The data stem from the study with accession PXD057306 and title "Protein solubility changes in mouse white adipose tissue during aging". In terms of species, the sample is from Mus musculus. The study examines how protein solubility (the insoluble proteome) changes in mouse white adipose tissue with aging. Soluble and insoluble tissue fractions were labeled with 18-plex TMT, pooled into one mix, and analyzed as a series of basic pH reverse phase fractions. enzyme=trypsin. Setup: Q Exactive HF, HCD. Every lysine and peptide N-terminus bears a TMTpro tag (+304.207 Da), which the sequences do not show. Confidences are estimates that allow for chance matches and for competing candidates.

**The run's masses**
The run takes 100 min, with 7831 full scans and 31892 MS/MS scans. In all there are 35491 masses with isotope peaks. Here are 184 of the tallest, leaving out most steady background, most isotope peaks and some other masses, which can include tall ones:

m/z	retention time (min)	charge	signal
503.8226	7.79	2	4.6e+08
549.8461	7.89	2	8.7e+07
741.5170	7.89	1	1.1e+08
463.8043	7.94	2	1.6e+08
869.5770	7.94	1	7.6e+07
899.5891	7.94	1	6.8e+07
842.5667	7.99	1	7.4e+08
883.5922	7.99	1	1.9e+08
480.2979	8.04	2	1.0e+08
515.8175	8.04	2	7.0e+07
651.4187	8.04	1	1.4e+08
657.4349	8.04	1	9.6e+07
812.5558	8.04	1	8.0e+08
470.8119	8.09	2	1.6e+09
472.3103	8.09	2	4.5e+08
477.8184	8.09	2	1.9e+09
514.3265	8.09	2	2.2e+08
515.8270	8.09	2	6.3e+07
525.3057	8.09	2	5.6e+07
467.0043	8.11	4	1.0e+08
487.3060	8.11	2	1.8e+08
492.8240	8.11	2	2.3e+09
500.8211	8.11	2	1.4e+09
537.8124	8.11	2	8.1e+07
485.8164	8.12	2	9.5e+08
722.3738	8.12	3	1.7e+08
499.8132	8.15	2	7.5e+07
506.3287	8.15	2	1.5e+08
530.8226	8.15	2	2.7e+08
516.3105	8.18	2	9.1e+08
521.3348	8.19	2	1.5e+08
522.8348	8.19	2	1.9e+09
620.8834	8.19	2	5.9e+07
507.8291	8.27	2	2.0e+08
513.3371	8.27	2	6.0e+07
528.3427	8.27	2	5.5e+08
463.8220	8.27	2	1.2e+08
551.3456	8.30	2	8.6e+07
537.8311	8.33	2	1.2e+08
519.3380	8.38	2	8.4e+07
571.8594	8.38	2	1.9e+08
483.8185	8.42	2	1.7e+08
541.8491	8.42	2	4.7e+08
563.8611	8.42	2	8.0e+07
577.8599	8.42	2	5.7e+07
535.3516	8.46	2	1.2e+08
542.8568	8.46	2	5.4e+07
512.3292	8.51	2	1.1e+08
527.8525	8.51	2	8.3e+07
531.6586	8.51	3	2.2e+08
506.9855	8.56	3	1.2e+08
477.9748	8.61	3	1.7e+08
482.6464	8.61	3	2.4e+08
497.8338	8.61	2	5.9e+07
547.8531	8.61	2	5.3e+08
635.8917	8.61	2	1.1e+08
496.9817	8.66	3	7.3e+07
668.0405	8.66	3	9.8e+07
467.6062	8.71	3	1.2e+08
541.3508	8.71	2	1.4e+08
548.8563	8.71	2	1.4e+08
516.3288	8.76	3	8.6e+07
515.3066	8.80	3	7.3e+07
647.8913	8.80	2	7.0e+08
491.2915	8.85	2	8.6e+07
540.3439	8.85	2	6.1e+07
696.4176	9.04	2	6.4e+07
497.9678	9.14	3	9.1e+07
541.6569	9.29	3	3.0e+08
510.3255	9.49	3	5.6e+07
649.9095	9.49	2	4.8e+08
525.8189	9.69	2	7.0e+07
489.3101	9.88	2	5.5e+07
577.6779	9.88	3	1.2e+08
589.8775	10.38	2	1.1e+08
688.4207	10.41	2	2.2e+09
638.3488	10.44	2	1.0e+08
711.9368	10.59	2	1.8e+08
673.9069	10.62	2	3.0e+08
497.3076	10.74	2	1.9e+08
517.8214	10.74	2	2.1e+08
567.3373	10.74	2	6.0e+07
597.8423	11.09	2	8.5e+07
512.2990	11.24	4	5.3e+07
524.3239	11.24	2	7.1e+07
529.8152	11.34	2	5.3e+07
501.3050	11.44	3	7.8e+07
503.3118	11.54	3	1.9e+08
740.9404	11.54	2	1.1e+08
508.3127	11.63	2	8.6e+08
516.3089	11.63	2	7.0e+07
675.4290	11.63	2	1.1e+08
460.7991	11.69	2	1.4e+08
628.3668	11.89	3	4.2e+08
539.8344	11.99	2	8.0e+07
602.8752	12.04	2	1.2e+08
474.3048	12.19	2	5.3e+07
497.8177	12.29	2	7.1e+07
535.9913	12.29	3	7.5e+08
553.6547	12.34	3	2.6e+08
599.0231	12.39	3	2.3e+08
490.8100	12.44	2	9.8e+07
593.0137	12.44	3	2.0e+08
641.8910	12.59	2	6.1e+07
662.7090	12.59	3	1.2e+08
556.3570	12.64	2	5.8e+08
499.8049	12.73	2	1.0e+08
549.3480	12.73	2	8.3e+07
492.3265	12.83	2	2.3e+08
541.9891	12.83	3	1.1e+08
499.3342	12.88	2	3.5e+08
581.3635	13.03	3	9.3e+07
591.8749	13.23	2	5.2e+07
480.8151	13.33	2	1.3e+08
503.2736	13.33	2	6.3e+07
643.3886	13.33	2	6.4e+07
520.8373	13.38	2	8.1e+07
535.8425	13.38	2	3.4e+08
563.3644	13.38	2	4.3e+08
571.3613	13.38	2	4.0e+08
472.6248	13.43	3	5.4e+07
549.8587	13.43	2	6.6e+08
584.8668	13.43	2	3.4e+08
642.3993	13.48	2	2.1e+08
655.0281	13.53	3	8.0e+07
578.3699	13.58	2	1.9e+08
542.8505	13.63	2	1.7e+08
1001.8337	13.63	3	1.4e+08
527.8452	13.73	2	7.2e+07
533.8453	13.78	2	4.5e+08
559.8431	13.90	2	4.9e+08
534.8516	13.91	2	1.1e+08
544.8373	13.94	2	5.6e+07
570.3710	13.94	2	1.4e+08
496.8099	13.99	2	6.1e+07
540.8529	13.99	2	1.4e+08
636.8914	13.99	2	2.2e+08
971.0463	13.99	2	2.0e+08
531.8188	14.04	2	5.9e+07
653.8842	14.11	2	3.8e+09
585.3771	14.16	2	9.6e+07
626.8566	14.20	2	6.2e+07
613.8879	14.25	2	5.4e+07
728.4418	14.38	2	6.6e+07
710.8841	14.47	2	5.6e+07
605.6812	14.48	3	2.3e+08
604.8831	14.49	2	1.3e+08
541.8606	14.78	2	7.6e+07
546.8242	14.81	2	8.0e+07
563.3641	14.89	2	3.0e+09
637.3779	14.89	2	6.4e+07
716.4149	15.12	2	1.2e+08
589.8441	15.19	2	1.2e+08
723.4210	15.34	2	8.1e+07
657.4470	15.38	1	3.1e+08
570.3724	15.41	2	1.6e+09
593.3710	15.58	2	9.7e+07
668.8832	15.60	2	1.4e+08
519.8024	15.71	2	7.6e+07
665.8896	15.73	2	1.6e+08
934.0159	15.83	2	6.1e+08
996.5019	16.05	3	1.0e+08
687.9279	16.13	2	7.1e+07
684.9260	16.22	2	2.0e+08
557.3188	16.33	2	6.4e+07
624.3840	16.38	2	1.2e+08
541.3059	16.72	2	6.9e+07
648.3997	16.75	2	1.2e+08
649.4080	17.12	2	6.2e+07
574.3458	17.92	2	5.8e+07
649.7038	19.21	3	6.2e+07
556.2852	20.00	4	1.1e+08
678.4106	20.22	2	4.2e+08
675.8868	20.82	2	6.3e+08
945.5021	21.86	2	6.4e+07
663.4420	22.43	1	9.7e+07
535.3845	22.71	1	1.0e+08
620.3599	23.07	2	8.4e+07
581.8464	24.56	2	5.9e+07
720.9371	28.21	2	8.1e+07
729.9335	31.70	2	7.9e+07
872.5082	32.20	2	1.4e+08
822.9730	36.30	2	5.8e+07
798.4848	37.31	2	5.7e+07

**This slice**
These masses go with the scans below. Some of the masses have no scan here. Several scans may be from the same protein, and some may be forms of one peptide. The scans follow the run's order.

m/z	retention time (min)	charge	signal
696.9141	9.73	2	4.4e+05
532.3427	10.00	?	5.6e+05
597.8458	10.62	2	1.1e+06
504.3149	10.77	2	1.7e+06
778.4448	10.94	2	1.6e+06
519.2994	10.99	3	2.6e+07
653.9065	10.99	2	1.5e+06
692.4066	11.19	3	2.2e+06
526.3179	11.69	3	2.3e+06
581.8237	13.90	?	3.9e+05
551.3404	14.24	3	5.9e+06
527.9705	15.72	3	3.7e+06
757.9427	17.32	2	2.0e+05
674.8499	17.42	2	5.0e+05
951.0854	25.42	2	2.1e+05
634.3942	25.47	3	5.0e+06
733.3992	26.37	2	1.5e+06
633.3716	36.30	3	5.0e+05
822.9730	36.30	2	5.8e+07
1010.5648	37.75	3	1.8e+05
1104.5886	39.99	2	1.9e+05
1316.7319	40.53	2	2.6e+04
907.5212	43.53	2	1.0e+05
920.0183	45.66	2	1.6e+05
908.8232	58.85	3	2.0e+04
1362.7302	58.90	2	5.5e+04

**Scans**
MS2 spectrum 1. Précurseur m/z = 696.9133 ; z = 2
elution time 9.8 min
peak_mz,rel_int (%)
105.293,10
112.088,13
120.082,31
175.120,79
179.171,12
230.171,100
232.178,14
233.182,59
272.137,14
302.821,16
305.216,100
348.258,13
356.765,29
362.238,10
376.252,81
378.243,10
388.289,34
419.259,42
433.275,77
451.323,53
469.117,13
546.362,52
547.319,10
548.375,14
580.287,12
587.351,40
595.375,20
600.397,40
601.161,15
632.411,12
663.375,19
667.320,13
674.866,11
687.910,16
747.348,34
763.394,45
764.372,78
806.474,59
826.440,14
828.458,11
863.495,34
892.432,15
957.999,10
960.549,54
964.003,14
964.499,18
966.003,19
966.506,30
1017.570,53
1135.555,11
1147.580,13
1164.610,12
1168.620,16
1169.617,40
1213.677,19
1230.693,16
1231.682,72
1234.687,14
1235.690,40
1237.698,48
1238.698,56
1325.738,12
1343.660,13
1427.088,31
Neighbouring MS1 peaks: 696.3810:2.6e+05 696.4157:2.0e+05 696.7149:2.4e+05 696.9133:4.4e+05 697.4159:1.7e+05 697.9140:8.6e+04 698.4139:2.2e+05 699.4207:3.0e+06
Peptide: AGPGPGGGSK
Match confidence: 99%
Source protein: C-type lectin domain family 14 member A (Clec14a, Q8VCP9)
Assignments: 305.216 cleaved tag | 348.258 a1 | 376.252 b1 | 433.275 b2 | 451.323 y1 | 587.351 b4 | 595.375 y3 | 687.910 parent-H2O 2+ | 806.474 y6 | 863.495 y7 | 960.549 y8 | 1017.570 y9

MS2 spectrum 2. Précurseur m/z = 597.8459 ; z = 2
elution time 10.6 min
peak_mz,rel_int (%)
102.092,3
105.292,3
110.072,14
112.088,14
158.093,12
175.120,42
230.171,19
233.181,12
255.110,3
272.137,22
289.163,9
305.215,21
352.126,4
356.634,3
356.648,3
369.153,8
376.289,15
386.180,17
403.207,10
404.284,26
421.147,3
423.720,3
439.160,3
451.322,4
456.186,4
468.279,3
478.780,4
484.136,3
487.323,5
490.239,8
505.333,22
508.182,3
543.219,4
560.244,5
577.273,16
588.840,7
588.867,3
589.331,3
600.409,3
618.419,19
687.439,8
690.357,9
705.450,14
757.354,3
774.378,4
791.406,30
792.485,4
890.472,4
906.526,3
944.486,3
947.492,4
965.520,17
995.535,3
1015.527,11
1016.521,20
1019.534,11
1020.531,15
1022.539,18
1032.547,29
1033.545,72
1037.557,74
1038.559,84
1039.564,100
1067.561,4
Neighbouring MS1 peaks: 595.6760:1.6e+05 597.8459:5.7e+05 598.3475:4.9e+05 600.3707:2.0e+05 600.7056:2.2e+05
Peptide: VTISSNNR
Match confidence: 99%
Source protein: Cytokine receptor-like factor 3 (Crlf3, Q9Z2L7)
Assignments: 112.088 Imm-R-NH3 | 158.093 y1-NH3 | 175.120 y1 | 272.137 y2-NH3 | 289.163 y2 | 305.215 cleaved tag | 376.289 a1 | 386.180 y3-NH3 | 403.207 y3 | 404.284 b1 | 487.323 b2-H2O | 490.239 y4 | 505.333 b2 | 560.244 y5-NH3 | 577.273 y5 | 588.840 parent-H2O 2+ | 589.331 parent-NH3 2+ | 600.409 b3-H2O | 618.419 b3 | 687.439 b4-H2O | 690.357 y6 | 705.450 b4 | 774.378 y7-NH3 | 791.406 y7 | 792.485 b5 | 906.526 b6

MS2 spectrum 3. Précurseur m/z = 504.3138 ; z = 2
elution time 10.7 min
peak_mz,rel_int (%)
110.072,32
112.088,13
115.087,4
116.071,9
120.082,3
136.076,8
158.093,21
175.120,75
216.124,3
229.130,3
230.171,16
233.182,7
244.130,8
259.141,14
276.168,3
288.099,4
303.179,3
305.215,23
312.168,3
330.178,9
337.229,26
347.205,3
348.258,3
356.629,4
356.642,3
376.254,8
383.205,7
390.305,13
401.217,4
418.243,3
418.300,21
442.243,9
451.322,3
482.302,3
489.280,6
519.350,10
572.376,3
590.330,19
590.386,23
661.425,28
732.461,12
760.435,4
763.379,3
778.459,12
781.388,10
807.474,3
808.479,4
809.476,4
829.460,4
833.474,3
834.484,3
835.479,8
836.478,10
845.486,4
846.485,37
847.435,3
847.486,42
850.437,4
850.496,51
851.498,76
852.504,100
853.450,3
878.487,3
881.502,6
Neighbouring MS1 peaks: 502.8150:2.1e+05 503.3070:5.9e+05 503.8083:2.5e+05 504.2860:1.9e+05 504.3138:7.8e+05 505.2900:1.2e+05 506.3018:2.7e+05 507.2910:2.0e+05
Peptide: ITAAATR
Match confidence: 99%
Source protein: Huntingtin (Htt, P42859)
Assignments: 112.088 Imm-R-NH3 | 158.093 y1-NH3 | 175.120 y1 | 244.130 internal TAA | 259.141 y2-NH3 | 276.168 y2 | 305.215 cleaved tag | 330.178 y3-NH3 | 347.205 y3 | 390.305 a1 | 401.217 y4-NH3 | 418.243 y4 | 418.300 b1 | 489.280 y5 | 519.350 b2 | 572.376 b3-H2O | 590.330 y6 | 590.386 b3 | 661.425 b4 | 732.461 b5

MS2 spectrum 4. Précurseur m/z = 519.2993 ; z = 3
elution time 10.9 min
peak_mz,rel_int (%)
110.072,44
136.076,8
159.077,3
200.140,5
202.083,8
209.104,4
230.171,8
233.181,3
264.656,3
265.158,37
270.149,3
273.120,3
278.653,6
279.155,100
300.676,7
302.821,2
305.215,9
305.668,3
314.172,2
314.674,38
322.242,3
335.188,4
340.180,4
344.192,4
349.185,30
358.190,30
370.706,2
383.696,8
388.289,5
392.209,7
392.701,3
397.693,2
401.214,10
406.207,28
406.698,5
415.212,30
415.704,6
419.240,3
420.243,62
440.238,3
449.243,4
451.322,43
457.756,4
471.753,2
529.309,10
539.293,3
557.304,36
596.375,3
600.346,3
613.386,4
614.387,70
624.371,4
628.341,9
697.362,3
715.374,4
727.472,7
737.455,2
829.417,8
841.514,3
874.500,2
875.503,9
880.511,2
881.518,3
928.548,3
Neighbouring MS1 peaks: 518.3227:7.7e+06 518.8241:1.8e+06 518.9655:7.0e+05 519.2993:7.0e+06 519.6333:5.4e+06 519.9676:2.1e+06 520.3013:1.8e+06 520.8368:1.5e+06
Peptide: DHASNIYK
Match confidence: 99%
Source protein: CD151 antigen (Cd151, O35566)
Assignments: 110.072 Imm-H | 136.076 Imm-Y | 159.077 internal AS | 202.083 internal SN | 209.104 internal HA | 270.149 b2-H2O 2+ | 273.120 internal ASN | 279.155 b2 2+ | 305.215 cleaved tag | 305.668 b3-H2O 2+ | 314.674 b3 2+ | 349.185 b4-H2O 2+ | 358.190 b4 2+ | 406.207 b5-H2O 2+ | 406.698 b5-NH3 2+ | 415.212 b5 2+ | 420.243 b1 | 451.322 y1 | 471.753 b6 2+ | 529.309 a2 | 539.293 b2-H2O | 557.304 b2 | 596.375 y2-H2O | 600.346 a3 | 614.387 y2 | 628.341 b3 | 697.362 b4-H2O | 715.374 b4 | 727.472 y3 | 829.417 b5 | 841.514 y4 | 928.548 y5

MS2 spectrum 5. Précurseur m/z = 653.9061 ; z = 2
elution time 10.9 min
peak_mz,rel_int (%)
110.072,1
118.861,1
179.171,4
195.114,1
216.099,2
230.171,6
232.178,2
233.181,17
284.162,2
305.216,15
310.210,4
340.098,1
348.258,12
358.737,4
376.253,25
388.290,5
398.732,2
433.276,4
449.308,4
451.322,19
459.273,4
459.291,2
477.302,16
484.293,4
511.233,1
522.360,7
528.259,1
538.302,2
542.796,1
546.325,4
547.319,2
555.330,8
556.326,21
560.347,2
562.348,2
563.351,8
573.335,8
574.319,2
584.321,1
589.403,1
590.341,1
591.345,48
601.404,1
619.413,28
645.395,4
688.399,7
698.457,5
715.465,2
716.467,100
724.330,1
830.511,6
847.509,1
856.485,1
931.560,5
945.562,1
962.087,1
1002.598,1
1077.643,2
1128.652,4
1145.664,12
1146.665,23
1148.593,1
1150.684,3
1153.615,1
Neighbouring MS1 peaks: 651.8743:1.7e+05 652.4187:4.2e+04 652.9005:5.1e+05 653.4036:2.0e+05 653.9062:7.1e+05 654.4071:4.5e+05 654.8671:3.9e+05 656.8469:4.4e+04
Peptide: ATNPPAK
Match confidence: 99%
Source protein: Mitochondrial pyruvate carrier (Gm4984, A0ABJ3HKL2)
Assignments: 195.114 internal PP | 216.099 internal TN | 305.216 cleaved tag | 348.258 a1 | 358.737 y4 2+ | 376.253 b1 | 449.308 a2 | 451.322 y1 | 459.291 b2-H2O | 477.302 b2 | 522.360 y2 | 563.351 a3 | 573.335 b3-H2O | 574.319 b3-NH3 | 591.345 b3 | 601.404 y3-H2O | 619.413 y3 | 645.395 parent-NH3 2+ | 688.399 b4 | 698.457 y4-H2O | 716.467 y4 | 830.511 y5 | 856.485 b6 | 931.560 y6

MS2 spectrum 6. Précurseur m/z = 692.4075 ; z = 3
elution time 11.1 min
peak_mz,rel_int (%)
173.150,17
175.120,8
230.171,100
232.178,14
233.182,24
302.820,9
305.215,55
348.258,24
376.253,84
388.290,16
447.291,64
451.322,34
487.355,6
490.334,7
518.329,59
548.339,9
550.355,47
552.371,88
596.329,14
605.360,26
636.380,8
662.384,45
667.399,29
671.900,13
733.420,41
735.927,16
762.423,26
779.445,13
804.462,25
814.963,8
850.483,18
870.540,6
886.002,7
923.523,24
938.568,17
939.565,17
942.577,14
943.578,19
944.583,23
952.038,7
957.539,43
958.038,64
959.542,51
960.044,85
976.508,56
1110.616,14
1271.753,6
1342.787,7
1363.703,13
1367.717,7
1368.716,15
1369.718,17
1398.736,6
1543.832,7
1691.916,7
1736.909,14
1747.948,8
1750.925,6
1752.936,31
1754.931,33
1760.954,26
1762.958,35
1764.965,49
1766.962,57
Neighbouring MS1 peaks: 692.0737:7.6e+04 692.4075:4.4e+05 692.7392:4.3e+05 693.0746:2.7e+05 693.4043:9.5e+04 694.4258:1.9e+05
Peptide: AAASGAAGDKDTK
Match confidence: 99%
Source protein: Cytoskeleton-associated protein 5 (Ckap5, A2AGT5)
Assignments: 305.215 cleaved tag | 348.258 a1 | 376.253 b1 | 447.291 b2 | 451.322 y1 | 490.334 a3 | 518.329 b3 | 548.339 internal DK | 550.355 y4 2+ | 552.371 y2 | 605.360 b4 | 636.380 y6 2+ | 662.384 b5 | 667.399 y3 | 671.900 y7 2+ | 733.420 b6 | 735.927 y9 2+ | 762.423 b11 2+ | 779.445 y10 2+ | 804.462 b7 | 814.963 y11 2+ | 850.483 y12 2+ | 976.508 b9 | 1271.753 y6 | 1342.787 y7

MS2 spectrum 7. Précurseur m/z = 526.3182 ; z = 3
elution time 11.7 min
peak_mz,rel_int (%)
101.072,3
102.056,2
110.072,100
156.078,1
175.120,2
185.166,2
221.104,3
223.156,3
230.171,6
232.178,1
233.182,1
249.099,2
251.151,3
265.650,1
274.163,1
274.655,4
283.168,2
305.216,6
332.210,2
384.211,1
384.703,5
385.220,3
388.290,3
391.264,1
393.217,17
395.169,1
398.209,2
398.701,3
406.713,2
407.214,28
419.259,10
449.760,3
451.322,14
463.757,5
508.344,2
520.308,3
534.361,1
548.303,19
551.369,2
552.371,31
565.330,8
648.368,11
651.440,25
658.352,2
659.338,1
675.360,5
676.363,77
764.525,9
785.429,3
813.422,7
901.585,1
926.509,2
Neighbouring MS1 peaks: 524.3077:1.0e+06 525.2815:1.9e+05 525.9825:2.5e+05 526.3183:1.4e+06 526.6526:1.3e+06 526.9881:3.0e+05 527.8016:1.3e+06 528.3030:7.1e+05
Peptide: NEQHLVTK
Match confidence: 99%
Source protein: Eukaryotic translation initiation factor 2D (Eif2d, Q61211)
Assignments: 101.072 Imm-Q | 102.056 Imm-E | 110.072 Imm-H | 223.156 internal HL-CO | 251.151 internal HL | 305.216 cleaved tag | 391.264 a1 | 395.169 internal EQH | 398.209 b4-H2O 2+ | 398.701 b4-NH3 2+ | 407.214 b4 2+ | 419.259 b1 | 451.322 y1 | 463.757 b5 2+ | 534.361 y2-H2O | 548.303 b2 | 552.371 y2 | 648.368 a3 | 651.440 y3 | 658.352 b3-H2O | 659.338 b3-NH3 | 676.363 b3 | 764.525 y4 | 785.429 a4 | 813.422 b4 | 901.585 y5 | 926.509 b5

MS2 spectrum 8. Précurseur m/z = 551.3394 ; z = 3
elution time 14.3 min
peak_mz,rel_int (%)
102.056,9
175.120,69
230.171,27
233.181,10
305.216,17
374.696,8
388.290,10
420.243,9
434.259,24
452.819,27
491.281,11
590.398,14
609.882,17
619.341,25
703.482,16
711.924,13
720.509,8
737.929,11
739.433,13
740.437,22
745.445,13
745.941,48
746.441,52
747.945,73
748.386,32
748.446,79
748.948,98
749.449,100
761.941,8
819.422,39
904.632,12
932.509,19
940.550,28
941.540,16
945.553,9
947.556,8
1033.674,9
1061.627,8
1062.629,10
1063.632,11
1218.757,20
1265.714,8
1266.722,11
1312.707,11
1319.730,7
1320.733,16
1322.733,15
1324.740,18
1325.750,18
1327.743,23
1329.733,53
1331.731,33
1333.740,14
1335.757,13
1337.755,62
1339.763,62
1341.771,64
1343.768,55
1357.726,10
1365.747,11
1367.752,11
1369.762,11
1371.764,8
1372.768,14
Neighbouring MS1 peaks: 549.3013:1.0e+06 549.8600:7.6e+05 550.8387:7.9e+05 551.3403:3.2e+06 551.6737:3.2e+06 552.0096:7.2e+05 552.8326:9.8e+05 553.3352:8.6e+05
Peptide: EGQEAILKR
Match confidence: 99%
Source protein: m7GpppX diphosphatase (Dcps, Q9DAR7)
Assignments: 102.056 Imm-E | 175.120 y1 | 305.216 cleaved tag | 434.259 b1 | 452.819 y5 2+ | 491.281 b2 | 590.398 y2-NH3 | 609.882 y8 2+ | 619.341 b3 | 703.482 y3-NH3 | 720.509 y3 | 748.386 b4 | 819.422 b5 | 904.632 y5 | 932.509 b6 | 1033.674 y6 | 1218.757 y8

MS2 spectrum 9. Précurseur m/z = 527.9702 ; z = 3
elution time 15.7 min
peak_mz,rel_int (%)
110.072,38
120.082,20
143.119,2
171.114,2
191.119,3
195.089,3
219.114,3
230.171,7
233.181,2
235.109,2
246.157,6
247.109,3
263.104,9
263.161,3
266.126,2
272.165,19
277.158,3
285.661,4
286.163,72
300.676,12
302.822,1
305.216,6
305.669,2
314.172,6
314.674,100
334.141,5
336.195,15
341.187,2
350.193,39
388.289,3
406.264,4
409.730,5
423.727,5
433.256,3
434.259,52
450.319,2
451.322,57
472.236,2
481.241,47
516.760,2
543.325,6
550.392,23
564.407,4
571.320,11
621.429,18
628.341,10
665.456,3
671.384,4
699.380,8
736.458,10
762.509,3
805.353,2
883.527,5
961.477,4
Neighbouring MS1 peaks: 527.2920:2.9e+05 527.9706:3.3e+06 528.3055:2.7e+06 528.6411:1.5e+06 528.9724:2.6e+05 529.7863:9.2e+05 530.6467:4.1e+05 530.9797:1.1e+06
Peptide: EHGAFDAVK
Match confidence: 99%
Source protein: C-1-tetrahydrofolate synthase, cytoplasmic (Mthfd1, Q922D8)
Assignments: 110.072 Imm-H | 120.082 Imm-F | 143.119 internal AV-CO | 171.114 internal AV | 191.119 internal AF-CO | 195.089 internal HG | 219.114 internal AF | 235.109 internal FD-CO | 263.104 internal FD | 266.126 internal HGA | 277.158 b2-H2O 2+ | 286.163 b2 2+ | 305.216 cleaved tag | 305.669 b3-H2O 2+ | 314.674 b3 2+ | 334.141 internal AFD | 341.187 b4-H2O 2+ | 350.193 b4 2+ | 406.264 a1 | 423.727 b5 2+ | 434.259 b1 | 451.322 y1 | 472.236 b6-H2O 2+ | 481.241 b6 2+ | 516.760 b7 2+ | 543.325 a2 | 550.392 y2 | 571.320 b2 | 621.429 y3 | 628.341 b3 | 671.384 a4 | 699.380 b4 | 736.458 y4 | 883.527 y5 | 961.477 b6

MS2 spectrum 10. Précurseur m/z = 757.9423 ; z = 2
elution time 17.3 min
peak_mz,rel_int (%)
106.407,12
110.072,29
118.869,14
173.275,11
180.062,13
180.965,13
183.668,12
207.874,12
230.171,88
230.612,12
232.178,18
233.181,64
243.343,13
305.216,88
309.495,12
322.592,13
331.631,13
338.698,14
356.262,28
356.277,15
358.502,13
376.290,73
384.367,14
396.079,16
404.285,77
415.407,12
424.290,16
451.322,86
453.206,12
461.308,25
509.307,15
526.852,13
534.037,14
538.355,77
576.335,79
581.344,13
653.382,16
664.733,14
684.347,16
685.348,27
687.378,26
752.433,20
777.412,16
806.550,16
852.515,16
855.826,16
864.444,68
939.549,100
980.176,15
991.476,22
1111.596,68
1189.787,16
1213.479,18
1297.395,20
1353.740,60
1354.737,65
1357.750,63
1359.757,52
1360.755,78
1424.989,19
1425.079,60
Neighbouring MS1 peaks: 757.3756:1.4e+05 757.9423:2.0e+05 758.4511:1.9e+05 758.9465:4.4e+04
Peptide: VGDSGGSISK
Match confidence: 99%
Source protein: A-kinase anchor protein 9 (Akap9, Q70FJ1)
Assignments: 305.216 cleaved tag | 376.290 a1 | 404.285 b1 | 451.322 y1 | 461.308 b2 | 538.355 y2 | 576.335 b3 | 777.412 b6 | 852.515 y6 | 864.444 b7 | 939.549 y7 | 1111.596 y9

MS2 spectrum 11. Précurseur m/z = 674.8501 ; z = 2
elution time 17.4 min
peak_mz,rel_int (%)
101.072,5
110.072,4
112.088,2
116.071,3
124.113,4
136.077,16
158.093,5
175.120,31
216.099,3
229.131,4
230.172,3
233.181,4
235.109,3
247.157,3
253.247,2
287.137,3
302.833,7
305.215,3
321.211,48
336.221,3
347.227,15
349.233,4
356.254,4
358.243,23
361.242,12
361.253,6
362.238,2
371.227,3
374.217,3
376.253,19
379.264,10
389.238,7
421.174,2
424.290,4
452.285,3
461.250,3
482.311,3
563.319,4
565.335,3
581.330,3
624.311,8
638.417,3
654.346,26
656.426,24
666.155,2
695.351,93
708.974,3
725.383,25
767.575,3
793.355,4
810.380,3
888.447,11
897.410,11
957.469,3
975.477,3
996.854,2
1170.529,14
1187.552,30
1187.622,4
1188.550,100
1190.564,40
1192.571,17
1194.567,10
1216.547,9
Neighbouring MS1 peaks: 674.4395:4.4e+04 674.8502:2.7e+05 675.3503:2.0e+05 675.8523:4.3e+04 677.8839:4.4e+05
Peptide: FSDAYSQAR
Match confidence: 99%
Source protein: Mitochondria-eating protein (Spata18, Q0P557)
Assignments: 101.072 Imm-Q | 112.088 Imm-R-NH3 | 136.077 Imm-Y | 158.093 y1-NH3 | 175.120 y1 | 229.131 y2-NH3 | 287.137 internal SQA | 305.215 cleaved tag | 374.217 y3 | 424.290 a1 | 452.285 b1 | 461.250 y4 | 624.311 y5 | 654.346 b3 | 695.351 y6 | 725.383 b4 | 793.355 y7-NH3 | 810.380 y7 | 888.447 b5 | 897.410 y8 | 957.469 b6-H2O | 975.477 b6

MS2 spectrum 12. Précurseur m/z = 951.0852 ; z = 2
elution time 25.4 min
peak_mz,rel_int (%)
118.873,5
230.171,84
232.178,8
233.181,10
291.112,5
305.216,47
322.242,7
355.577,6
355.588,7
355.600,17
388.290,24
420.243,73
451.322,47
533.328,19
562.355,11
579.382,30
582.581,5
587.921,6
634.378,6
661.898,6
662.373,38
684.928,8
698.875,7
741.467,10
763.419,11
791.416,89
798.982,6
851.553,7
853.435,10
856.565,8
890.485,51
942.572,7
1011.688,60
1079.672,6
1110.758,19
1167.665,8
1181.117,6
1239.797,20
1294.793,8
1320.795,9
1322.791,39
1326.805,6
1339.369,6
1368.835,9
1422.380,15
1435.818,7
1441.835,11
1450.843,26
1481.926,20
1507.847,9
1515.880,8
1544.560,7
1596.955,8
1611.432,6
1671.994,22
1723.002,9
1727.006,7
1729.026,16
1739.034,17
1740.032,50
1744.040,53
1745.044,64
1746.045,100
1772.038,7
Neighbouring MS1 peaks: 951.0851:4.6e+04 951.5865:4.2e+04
Peptide: DLEEVKQK
Match confidence: 99%
Source protein: Apolipoprotein A-I (Apoa1, Q00623)
Assignments: 305.216 cleaved tag | 420.243 b1 | 451.322 y1 | 533.328 b2 | 562.355 y2-NH3 | 579.382 y2 | 634.378 a3 | 661.898 b6 2+ | 662.373 b3 | 684.928 y6 2+ | 741.467 y7 2+ | 763.419 a4 | 791.416 b4 | 890.485 b5 | 942.572 parent-NH3 2+ | 1011.688 y3 | 1110.758 y4 | 1239.797 y5 | 1294.793 a6 | 1322.791 b6 | 1368.835 y6 | 1450.843 b7 | 1481.926 y7

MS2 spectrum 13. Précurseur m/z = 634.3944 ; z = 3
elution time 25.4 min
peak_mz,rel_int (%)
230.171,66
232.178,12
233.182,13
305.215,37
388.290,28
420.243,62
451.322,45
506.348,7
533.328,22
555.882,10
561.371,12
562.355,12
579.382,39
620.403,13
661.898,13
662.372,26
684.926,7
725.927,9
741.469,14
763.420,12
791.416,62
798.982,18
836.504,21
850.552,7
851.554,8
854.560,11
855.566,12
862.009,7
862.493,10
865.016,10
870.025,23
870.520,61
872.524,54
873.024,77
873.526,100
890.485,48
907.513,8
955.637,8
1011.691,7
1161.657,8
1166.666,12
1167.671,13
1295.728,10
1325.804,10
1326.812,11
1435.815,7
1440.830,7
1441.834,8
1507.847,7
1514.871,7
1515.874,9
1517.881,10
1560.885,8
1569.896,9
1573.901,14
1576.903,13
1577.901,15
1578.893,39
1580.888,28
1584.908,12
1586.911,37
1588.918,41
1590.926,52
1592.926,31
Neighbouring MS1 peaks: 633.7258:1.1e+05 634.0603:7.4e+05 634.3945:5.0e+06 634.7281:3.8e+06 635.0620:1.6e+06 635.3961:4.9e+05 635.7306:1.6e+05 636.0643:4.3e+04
Same neutral mass as scan 12, at another charge and at about the same time. Shared peaks include that scan's b4, b5, b6 2+, y1, y2, y3, y6 2+ and y7 2+.
Peptide: DLEEVKQK
Match confidence: 99%
Source protein: Apolipoprotein A-I (Apoa1, Q00623)
Assignments: 305.215 cleaved tag | 420.243 b1 | 451.322 y1 | 506.348 y3 2+ | 533.328 b2 | 555.882 y4 2+ | 561.371 y2-H2O | 562.355 y2-NH3 | 579.382 y2 | 620.403 y5 2+ | 661.898 b6 2+ | 662.372 b3 | 684.926 y6 2+ | 725.927 b7 2+ | 741.469 y7 2+ | 763.420 a4 | 791.416 b4 | 862.493 a5 | 890.485 b5 | 1011.691 y3

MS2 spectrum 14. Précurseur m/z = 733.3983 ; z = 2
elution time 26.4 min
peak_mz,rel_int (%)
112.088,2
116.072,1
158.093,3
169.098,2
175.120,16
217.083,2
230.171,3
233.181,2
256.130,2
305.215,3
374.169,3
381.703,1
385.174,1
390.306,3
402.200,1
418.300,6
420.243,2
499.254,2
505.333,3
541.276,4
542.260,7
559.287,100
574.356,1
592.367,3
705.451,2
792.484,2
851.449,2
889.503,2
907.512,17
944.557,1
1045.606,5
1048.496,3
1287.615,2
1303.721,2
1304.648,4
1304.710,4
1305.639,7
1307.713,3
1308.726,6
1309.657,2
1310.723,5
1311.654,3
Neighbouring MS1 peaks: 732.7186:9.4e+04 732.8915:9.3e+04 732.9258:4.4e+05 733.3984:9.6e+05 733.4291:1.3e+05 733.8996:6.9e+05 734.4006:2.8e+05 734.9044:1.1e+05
Peptide: LSSLSDPASER
Match confidence: 99%
Source protein: a variant or close relative of Sorbin and SH3 domain containing 1 (Sorbs1, A0A286YCI8)
Assignments: 112.088 Imm-R-NH3 | 158.093 y1-NH3 | 169.098 internal PA | 175.120 y1 | 217.083 internal SE | 256.130 internal PAS | 305.215 cleaved tag | 374.169 y3-NH3 | 385.174 internal PASE | 390.306 a1 | 418.300 b1 | 505.333 b2 | 541.276 y5-H2O | 542.260 y5-NH3 | 559.287 y5 | 574.356 b3-H2O | 592.367 b3 | 705.451 b4 | 792.484 b5 | 889.503 b6-H2O | 907.512 b6 | 1048.496 y10

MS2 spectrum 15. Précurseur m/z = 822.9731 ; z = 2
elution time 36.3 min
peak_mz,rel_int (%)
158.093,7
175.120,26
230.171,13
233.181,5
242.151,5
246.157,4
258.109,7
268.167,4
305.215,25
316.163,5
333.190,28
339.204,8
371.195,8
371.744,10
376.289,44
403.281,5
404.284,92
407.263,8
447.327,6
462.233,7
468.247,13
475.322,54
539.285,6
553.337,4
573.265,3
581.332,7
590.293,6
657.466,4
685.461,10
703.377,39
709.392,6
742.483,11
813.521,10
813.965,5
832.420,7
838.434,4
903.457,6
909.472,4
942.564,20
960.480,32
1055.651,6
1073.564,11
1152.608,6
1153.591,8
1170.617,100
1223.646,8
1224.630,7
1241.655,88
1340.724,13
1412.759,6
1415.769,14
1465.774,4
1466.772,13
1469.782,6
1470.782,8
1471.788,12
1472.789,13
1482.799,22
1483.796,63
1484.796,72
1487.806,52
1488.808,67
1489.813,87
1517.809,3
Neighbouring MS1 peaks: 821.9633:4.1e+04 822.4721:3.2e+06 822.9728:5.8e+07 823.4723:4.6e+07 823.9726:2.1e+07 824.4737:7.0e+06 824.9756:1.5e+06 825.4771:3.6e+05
Peptide: VAPLGAELQESAR
Match confidence: 99%
Source protein: Apolipoprotein A-I (Apoa1, Q00623)
Assignments: 158.093 y1-NH3 | 175.120 y1 | 242.151 internal LQ | 246.157 y2 | 258.109 internal QE | 268.167 internal PLG | 305.215 cleaved tag | 316.163 y3-NH3 | 333.190 y3 | 339.204 internal APLG | 371.195 internal ELQ | 376.289 a1 | 404.284 b1 | 447.327 a2 | 462.233 y4 | 468.247 internal PLGAE | 475.322 b2 | 573.265 y5-NH3 | 581.332 internal PLGAEL | 590.293 y5 | 657.466 a4 | 685.461 b4 | 703.377 y6 | 742.483 b5 | 813.521 b6 | 813.965 parent-H2O 2+ | 832.420 y7 | 903.457 y8 | 942.564 b7 | 960.480 y9 | 1055.651 b8 | 1073.564 y10 | 1152.608 y11-H2O | 1153.591 y11-NH3 | 1170.617 y11 | 1223.646 y12-H2O | 1224.630 y12-NH3 | 1241.655 y12

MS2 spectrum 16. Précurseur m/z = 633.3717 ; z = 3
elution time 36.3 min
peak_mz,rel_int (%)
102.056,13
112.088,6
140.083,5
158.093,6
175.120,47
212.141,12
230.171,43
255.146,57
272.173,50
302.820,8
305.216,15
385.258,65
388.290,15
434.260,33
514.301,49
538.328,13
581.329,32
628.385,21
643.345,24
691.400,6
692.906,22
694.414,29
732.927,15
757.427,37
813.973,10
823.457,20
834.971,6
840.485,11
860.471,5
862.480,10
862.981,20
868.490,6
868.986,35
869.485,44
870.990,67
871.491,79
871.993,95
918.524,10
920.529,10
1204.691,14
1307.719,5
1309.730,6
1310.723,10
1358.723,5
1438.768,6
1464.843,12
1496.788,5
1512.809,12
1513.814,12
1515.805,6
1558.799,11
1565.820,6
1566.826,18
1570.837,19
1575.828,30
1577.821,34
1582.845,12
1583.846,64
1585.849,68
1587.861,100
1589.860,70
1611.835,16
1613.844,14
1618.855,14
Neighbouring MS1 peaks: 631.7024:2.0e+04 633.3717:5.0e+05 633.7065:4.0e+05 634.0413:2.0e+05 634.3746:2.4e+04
Peptide: EFLEKEELPR
Match confidence: 99%
Source protein: Sorting nexin-1 (Snx1, Q9WV80)
Assignments: 102.056 Imm-E | 112.088 Imm-R-NH3 | 158.093 y1-NH3 | 175.120 y1 | 255.146 y2-NH3 | 272.173 y2 | 305.216 cleaved tag | 385.258 y3 | 434.260 b1 | 514.301 y4 | 538.328 y6 2+ | 581.329 b2 | 628.385 b5 2+ | 643.345 y5 | 691.400 internal EKE | 692.906 b6 2+ | 694.414 b3 | 732.927 y9 2+ | 757.427 b7 2+ | 813.973 b8 2+ | 823.457 b4 | 1204.691 y7 | 1464.843 y9

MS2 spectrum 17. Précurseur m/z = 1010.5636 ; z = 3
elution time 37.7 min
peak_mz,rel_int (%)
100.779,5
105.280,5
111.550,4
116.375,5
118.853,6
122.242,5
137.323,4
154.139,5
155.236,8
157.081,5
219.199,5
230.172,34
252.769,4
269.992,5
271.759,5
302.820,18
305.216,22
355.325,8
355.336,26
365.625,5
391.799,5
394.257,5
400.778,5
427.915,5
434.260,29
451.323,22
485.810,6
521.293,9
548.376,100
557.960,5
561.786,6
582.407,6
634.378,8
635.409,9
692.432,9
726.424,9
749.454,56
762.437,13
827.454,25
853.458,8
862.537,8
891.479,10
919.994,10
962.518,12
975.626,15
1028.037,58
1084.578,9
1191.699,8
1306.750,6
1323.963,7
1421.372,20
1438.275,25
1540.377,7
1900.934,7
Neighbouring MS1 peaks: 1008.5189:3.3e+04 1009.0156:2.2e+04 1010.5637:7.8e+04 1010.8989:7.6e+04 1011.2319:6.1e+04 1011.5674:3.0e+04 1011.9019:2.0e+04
Peptide: ESLQEAGKSDANTDLIGGSPK
Match confidence: 99%
Source protein: Monocarboxylate transporter 1 (Slc16a1, P53986)
Assignments: 305.216 cleaved tag | 434.260 b1 | 451.323 y1 | 521.293 b2 | 548.376 y2 | 634.378 b3 | 635.409 y3 | 692.432 y4 | 726.424 b8 2+ | 749.454 y5 | 762.437 b4 | 827.454 b10 2+ | 862.537 y6 | 891.479 b5 | 919.994 b12 2+ | 962.518 b6 | 975.626 y7 | 1028.037 b14 2+ | 1084.578 b15 2+ | 1191.699 y9

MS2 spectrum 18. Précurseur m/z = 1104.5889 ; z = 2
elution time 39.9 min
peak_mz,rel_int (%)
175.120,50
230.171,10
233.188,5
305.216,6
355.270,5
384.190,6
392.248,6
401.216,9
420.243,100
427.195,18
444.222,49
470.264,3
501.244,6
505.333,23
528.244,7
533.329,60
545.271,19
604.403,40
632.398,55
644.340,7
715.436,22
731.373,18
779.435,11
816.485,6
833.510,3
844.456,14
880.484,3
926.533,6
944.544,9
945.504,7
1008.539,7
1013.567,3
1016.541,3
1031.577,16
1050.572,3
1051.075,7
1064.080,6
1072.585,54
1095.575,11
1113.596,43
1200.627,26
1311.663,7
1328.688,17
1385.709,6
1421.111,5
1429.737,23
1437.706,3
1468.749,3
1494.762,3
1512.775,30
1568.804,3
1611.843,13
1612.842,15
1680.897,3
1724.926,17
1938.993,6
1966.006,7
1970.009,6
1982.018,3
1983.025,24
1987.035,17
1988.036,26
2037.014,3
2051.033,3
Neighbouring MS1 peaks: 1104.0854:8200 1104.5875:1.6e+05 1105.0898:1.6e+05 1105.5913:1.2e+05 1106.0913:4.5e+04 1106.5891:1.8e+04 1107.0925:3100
Peptide: DIVM[+15.9949]TQSPATLSVTPGDR
Match confidence: 99%
Source protein: B2 12-1 anti-human butyrylcholinesterase (BChE) light chain variable region (A0A0M4KPD8)
Assignments: 175.120 y1 | 305.216 cleaved tag | 384.190 internal QSPA | 392.248 a1 | 420.243 b1 | 427.195 y4-NH3 | 444.222 y4 | 470.264 internal PATLS | 505.333 a2 | 528.244 y5-NH3 | 533.329 b2 | 545.271 y5 | 604.403 a3 | 632.398 b3 | 644.340 y6 | 715.436 b4-CH4SO | 731.373 y7 | 779.435 b4 | 816.485 b5-CH4SO | 844.456 y8 | 880.484 b5 | 944.544 b6-CH4SO | 945.504 y9 | 1008.539 b6 | 1016.541 y10 | 1031.577 b7-CH4SO | 1072.585 parent-CH4SO 2+ | 1095.575 b7 | 1113.596 y11 | 1200.627 y12 | 1311.663 y13-NH3 | 1328.688 y13 | 1429.737 y14 | 1512.775 y15-CH4SO | 1611.843 y16-CH4SO | 1612.842 y16-CH4SO M+1 | 1724.926 y17-CH4SO

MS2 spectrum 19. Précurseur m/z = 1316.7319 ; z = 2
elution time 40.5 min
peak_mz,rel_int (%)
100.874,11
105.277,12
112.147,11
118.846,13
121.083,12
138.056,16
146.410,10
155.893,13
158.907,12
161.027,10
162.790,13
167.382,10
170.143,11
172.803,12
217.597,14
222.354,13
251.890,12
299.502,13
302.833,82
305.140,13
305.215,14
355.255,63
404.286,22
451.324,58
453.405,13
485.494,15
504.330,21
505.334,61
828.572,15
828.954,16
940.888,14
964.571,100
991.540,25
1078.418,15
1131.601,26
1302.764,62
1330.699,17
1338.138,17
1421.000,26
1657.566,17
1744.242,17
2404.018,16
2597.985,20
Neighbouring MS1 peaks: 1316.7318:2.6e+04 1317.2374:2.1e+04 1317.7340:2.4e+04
Peptide: VTPNNTAEAQPLQPTSDLK
Match confidence: 90%
Source protein: Torsin-1A-interacting protein 2 (Tor1aip2, Q8BYU6)
Assignments: 305.215 cleaved tag | 404.286 b1 | 451.324 y1 | 505.334 b2 | 964.571 y6 | 1131.601 b8 | 1302.764 y9 | 1330.699 b10

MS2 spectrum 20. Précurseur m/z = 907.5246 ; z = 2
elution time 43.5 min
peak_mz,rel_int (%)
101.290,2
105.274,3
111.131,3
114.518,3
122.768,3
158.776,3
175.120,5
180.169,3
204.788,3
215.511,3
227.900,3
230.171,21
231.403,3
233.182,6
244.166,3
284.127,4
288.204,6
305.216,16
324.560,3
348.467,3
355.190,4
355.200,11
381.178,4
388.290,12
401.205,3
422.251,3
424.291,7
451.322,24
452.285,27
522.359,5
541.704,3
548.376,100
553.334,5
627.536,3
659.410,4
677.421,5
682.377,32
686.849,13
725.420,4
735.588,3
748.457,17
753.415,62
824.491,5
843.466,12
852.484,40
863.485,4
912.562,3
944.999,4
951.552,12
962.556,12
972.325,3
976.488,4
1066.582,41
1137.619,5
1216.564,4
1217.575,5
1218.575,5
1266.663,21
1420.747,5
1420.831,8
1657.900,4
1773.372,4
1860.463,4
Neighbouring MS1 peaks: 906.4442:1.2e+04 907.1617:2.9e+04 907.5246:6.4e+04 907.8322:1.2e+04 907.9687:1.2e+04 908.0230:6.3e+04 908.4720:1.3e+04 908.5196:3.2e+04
Peptide: FTEAVVDAEPK
Match confidence: 99%
Source protein: ABI family member 3 binding protein (Abi3bp, A0A338P6S8)
Assignments: 305.216 cleaved tag | 401.205 internal TEAV | 424.291 a1 | 451.322 y1 | 452.285 b1 | 548.376 y2 | 553.334 b2 | 659.410 y3-H2O | 677.421 y3 | 682.377 b3 | 725.420 a4 | 748.457 y4 | 753.415 b4 | 824.491 a5 | 852.484 b5 | 863.485 y5 | 951.552 b6 | 962.556 y6 | 1066.582 b7 | 1137.619 b8 | 1266.663 b9

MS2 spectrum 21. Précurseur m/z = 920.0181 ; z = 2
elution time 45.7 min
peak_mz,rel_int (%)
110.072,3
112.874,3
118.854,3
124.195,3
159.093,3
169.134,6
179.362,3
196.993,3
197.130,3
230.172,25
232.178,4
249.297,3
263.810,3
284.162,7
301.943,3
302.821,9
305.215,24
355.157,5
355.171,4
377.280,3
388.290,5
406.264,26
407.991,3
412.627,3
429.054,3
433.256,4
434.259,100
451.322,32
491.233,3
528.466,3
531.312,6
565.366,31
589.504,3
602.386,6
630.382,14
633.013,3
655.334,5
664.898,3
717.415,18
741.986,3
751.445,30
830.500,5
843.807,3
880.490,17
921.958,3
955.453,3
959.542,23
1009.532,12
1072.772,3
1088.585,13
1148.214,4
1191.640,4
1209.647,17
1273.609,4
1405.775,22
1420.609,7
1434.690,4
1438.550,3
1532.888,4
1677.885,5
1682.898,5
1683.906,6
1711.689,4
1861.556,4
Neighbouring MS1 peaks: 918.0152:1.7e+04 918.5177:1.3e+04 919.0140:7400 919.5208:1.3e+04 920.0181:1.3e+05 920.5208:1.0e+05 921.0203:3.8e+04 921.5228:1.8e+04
Peptide: EPVSLEEWNK
Match confidence: 99%
Source protein: TBC1 domain family member 15 (Tbc1d15, Q9CXF4)
Assignments: 159.093 Imm-W | 169.134 internal PV-CO | 197.130 internal PV | 284.162 internal PVS | 305.215 cleaved tag | 406.264 a1 | 434.259 b1 | 451.322 y1 | 531.312 b2 | 565.366 y2 | 602.386 a3 | 630.382 b3 | 655.334 internal PVSLEE | 717.415 b4 | 751.445 y3 | 830.500 b5 | 880.490 y4 | 959.542 b6 | 1009.532 y5 | 1088.585 b7 | 1191.640 y7-H2O | 1209.647 y7 | 1405.775 y9

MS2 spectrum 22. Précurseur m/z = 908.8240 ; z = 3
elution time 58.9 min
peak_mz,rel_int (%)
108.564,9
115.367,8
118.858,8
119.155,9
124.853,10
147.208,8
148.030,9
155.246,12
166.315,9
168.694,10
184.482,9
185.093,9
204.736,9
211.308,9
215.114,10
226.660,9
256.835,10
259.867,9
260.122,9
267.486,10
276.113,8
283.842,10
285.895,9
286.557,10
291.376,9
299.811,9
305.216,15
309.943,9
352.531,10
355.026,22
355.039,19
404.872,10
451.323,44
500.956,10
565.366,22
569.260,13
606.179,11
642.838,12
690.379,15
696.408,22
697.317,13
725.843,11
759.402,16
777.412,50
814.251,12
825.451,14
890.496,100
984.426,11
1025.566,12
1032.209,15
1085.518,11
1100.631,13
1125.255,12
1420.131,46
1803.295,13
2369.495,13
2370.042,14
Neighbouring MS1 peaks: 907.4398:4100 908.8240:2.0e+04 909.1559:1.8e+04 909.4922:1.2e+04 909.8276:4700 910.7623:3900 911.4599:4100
Peptide: QEQSLPIDENQLSLEMNK
Match confidence: 99%
Source protein: Neprilysin (Mme, Q61391)
Assignments: 305.216 cleaved tag | 451.323 y1 | 565.366 y2 | 569.260 internal PIDEN | 690.379 b3 | 696.408 y3 | 697.317 internal PIDENQ | 759.402 b4-H2O | 777.412 b4 | 825.451 y4 | 890.496 b5 | 1025.566 y6 | 1100.631 b7

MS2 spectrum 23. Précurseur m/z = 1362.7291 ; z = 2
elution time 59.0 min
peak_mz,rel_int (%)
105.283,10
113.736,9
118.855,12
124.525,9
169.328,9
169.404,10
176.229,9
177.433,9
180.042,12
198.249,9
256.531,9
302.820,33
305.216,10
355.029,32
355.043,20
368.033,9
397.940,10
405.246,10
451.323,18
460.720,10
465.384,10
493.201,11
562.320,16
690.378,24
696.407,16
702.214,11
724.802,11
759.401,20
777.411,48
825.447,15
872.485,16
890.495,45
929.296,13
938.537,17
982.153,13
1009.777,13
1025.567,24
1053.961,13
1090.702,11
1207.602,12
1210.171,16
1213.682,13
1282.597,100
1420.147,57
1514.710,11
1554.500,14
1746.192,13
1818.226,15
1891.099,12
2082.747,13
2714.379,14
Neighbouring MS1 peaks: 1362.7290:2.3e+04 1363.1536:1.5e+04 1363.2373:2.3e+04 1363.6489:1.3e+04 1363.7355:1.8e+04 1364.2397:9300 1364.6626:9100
Same neutral mass as scan 22, in a different charge state and at about the same time. Recurring here: scan 22's b3, b4, b5, y1, y3, y4 and y6.
Peptide: QEQSLPIDENQLSLEMNK
Match confidence: 99%
Source protein: Neprilysin (Mme, Q61391)
Assignments: 305.216 cleaved tag | 451.323 y1 | 562.320 b2 | 690.378 b3 | 696.407 y3 | 759.401 b4-H2O | 777.411 b4 | 825.447 y4 | 872.485 b5-H2O | 890.495 b5 | 938.537 y5 | 1025.567 y6

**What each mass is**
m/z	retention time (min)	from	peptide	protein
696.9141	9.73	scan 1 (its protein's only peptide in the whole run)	AGPGPGGGSK	Clec14a (rests on one peptide)
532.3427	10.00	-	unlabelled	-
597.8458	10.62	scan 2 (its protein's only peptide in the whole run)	VTISSNNR	Crlf3 (rests on one peptide)
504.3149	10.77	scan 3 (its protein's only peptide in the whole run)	ITAAATR	Htt (rests on one peptide)
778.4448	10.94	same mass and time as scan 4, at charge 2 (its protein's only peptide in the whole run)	DHASNIYK	Cd151 (rests on one peptide)
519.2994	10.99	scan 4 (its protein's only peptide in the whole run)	DHASNIYK	Cd151 (rests on one peptide)
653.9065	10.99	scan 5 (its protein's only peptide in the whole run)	ATNPPAK	Mitochondrial pyruvate carrier (A0ABJ3HKL2) (rests on one peptide)
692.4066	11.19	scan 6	AAASGAAGDKDTK	Ckap5
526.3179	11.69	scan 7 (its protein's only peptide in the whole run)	NEQHLVTK	Eif2d (rests on one peptide)
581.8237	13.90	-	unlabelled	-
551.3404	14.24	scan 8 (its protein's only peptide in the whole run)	EGQEAILKR	Dcps (rests on one peptide)
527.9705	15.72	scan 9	EHGAFDAVK	Mthfd1
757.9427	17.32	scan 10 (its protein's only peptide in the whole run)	VGDSGGSISK	Akap9 (rests on one peptide)
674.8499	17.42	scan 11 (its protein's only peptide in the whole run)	FSDAYSQAR	Spata18 (rests on one peptide)
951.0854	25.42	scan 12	DLEEVKQK	Apoa1
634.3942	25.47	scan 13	DLEEVKQK	Apoa1
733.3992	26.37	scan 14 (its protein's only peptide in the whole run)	LSSLSDPASER	a variant or close relative of Sorbs1 (rests on one peptide)
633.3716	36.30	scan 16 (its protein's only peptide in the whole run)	EFLEKEELPR	Snx1 (rests on one peptide)
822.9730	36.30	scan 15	VAPLGAELQESAR	Apoa1
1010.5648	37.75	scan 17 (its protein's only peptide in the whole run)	ESLQEAGKSDANTDLIGGSPK	Slc16a1 (rests on one peptide)
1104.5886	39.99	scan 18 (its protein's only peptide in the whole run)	DIVM[+15.9949]TQSPATLSVTPGDR	B2 12-1 anti-human butyrylcholinesterase (BChE) light chain variable region (A0A0M4KPD8) (rests on one peptide)
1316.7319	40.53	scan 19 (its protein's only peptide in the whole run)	VTPNNTAEAQPLQPTSDLK	Tor1aip2 (rests on one peptide)
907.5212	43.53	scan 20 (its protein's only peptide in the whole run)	FTEAVVDAEPK	Abi3bp (rests on one peptide)
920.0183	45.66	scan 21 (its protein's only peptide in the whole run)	EPVSLEEWNK	Tbc1d15 (rests on one peptide)
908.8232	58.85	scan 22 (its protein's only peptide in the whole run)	QEQSLPIDENQLSLEMNK	Mme (rests on one peptide)
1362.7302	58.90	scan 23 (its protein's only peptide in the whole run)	QEQSLPIDENQLSLEMNK	Mme (rests on one peptide)

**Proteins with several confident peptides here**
- Scans 12, 13 and 15: 2 peptides of Apolipoprotein A-I (Apoa1, Q00623). These scans cover residues 112-119 and 142-154 of its 264 residues.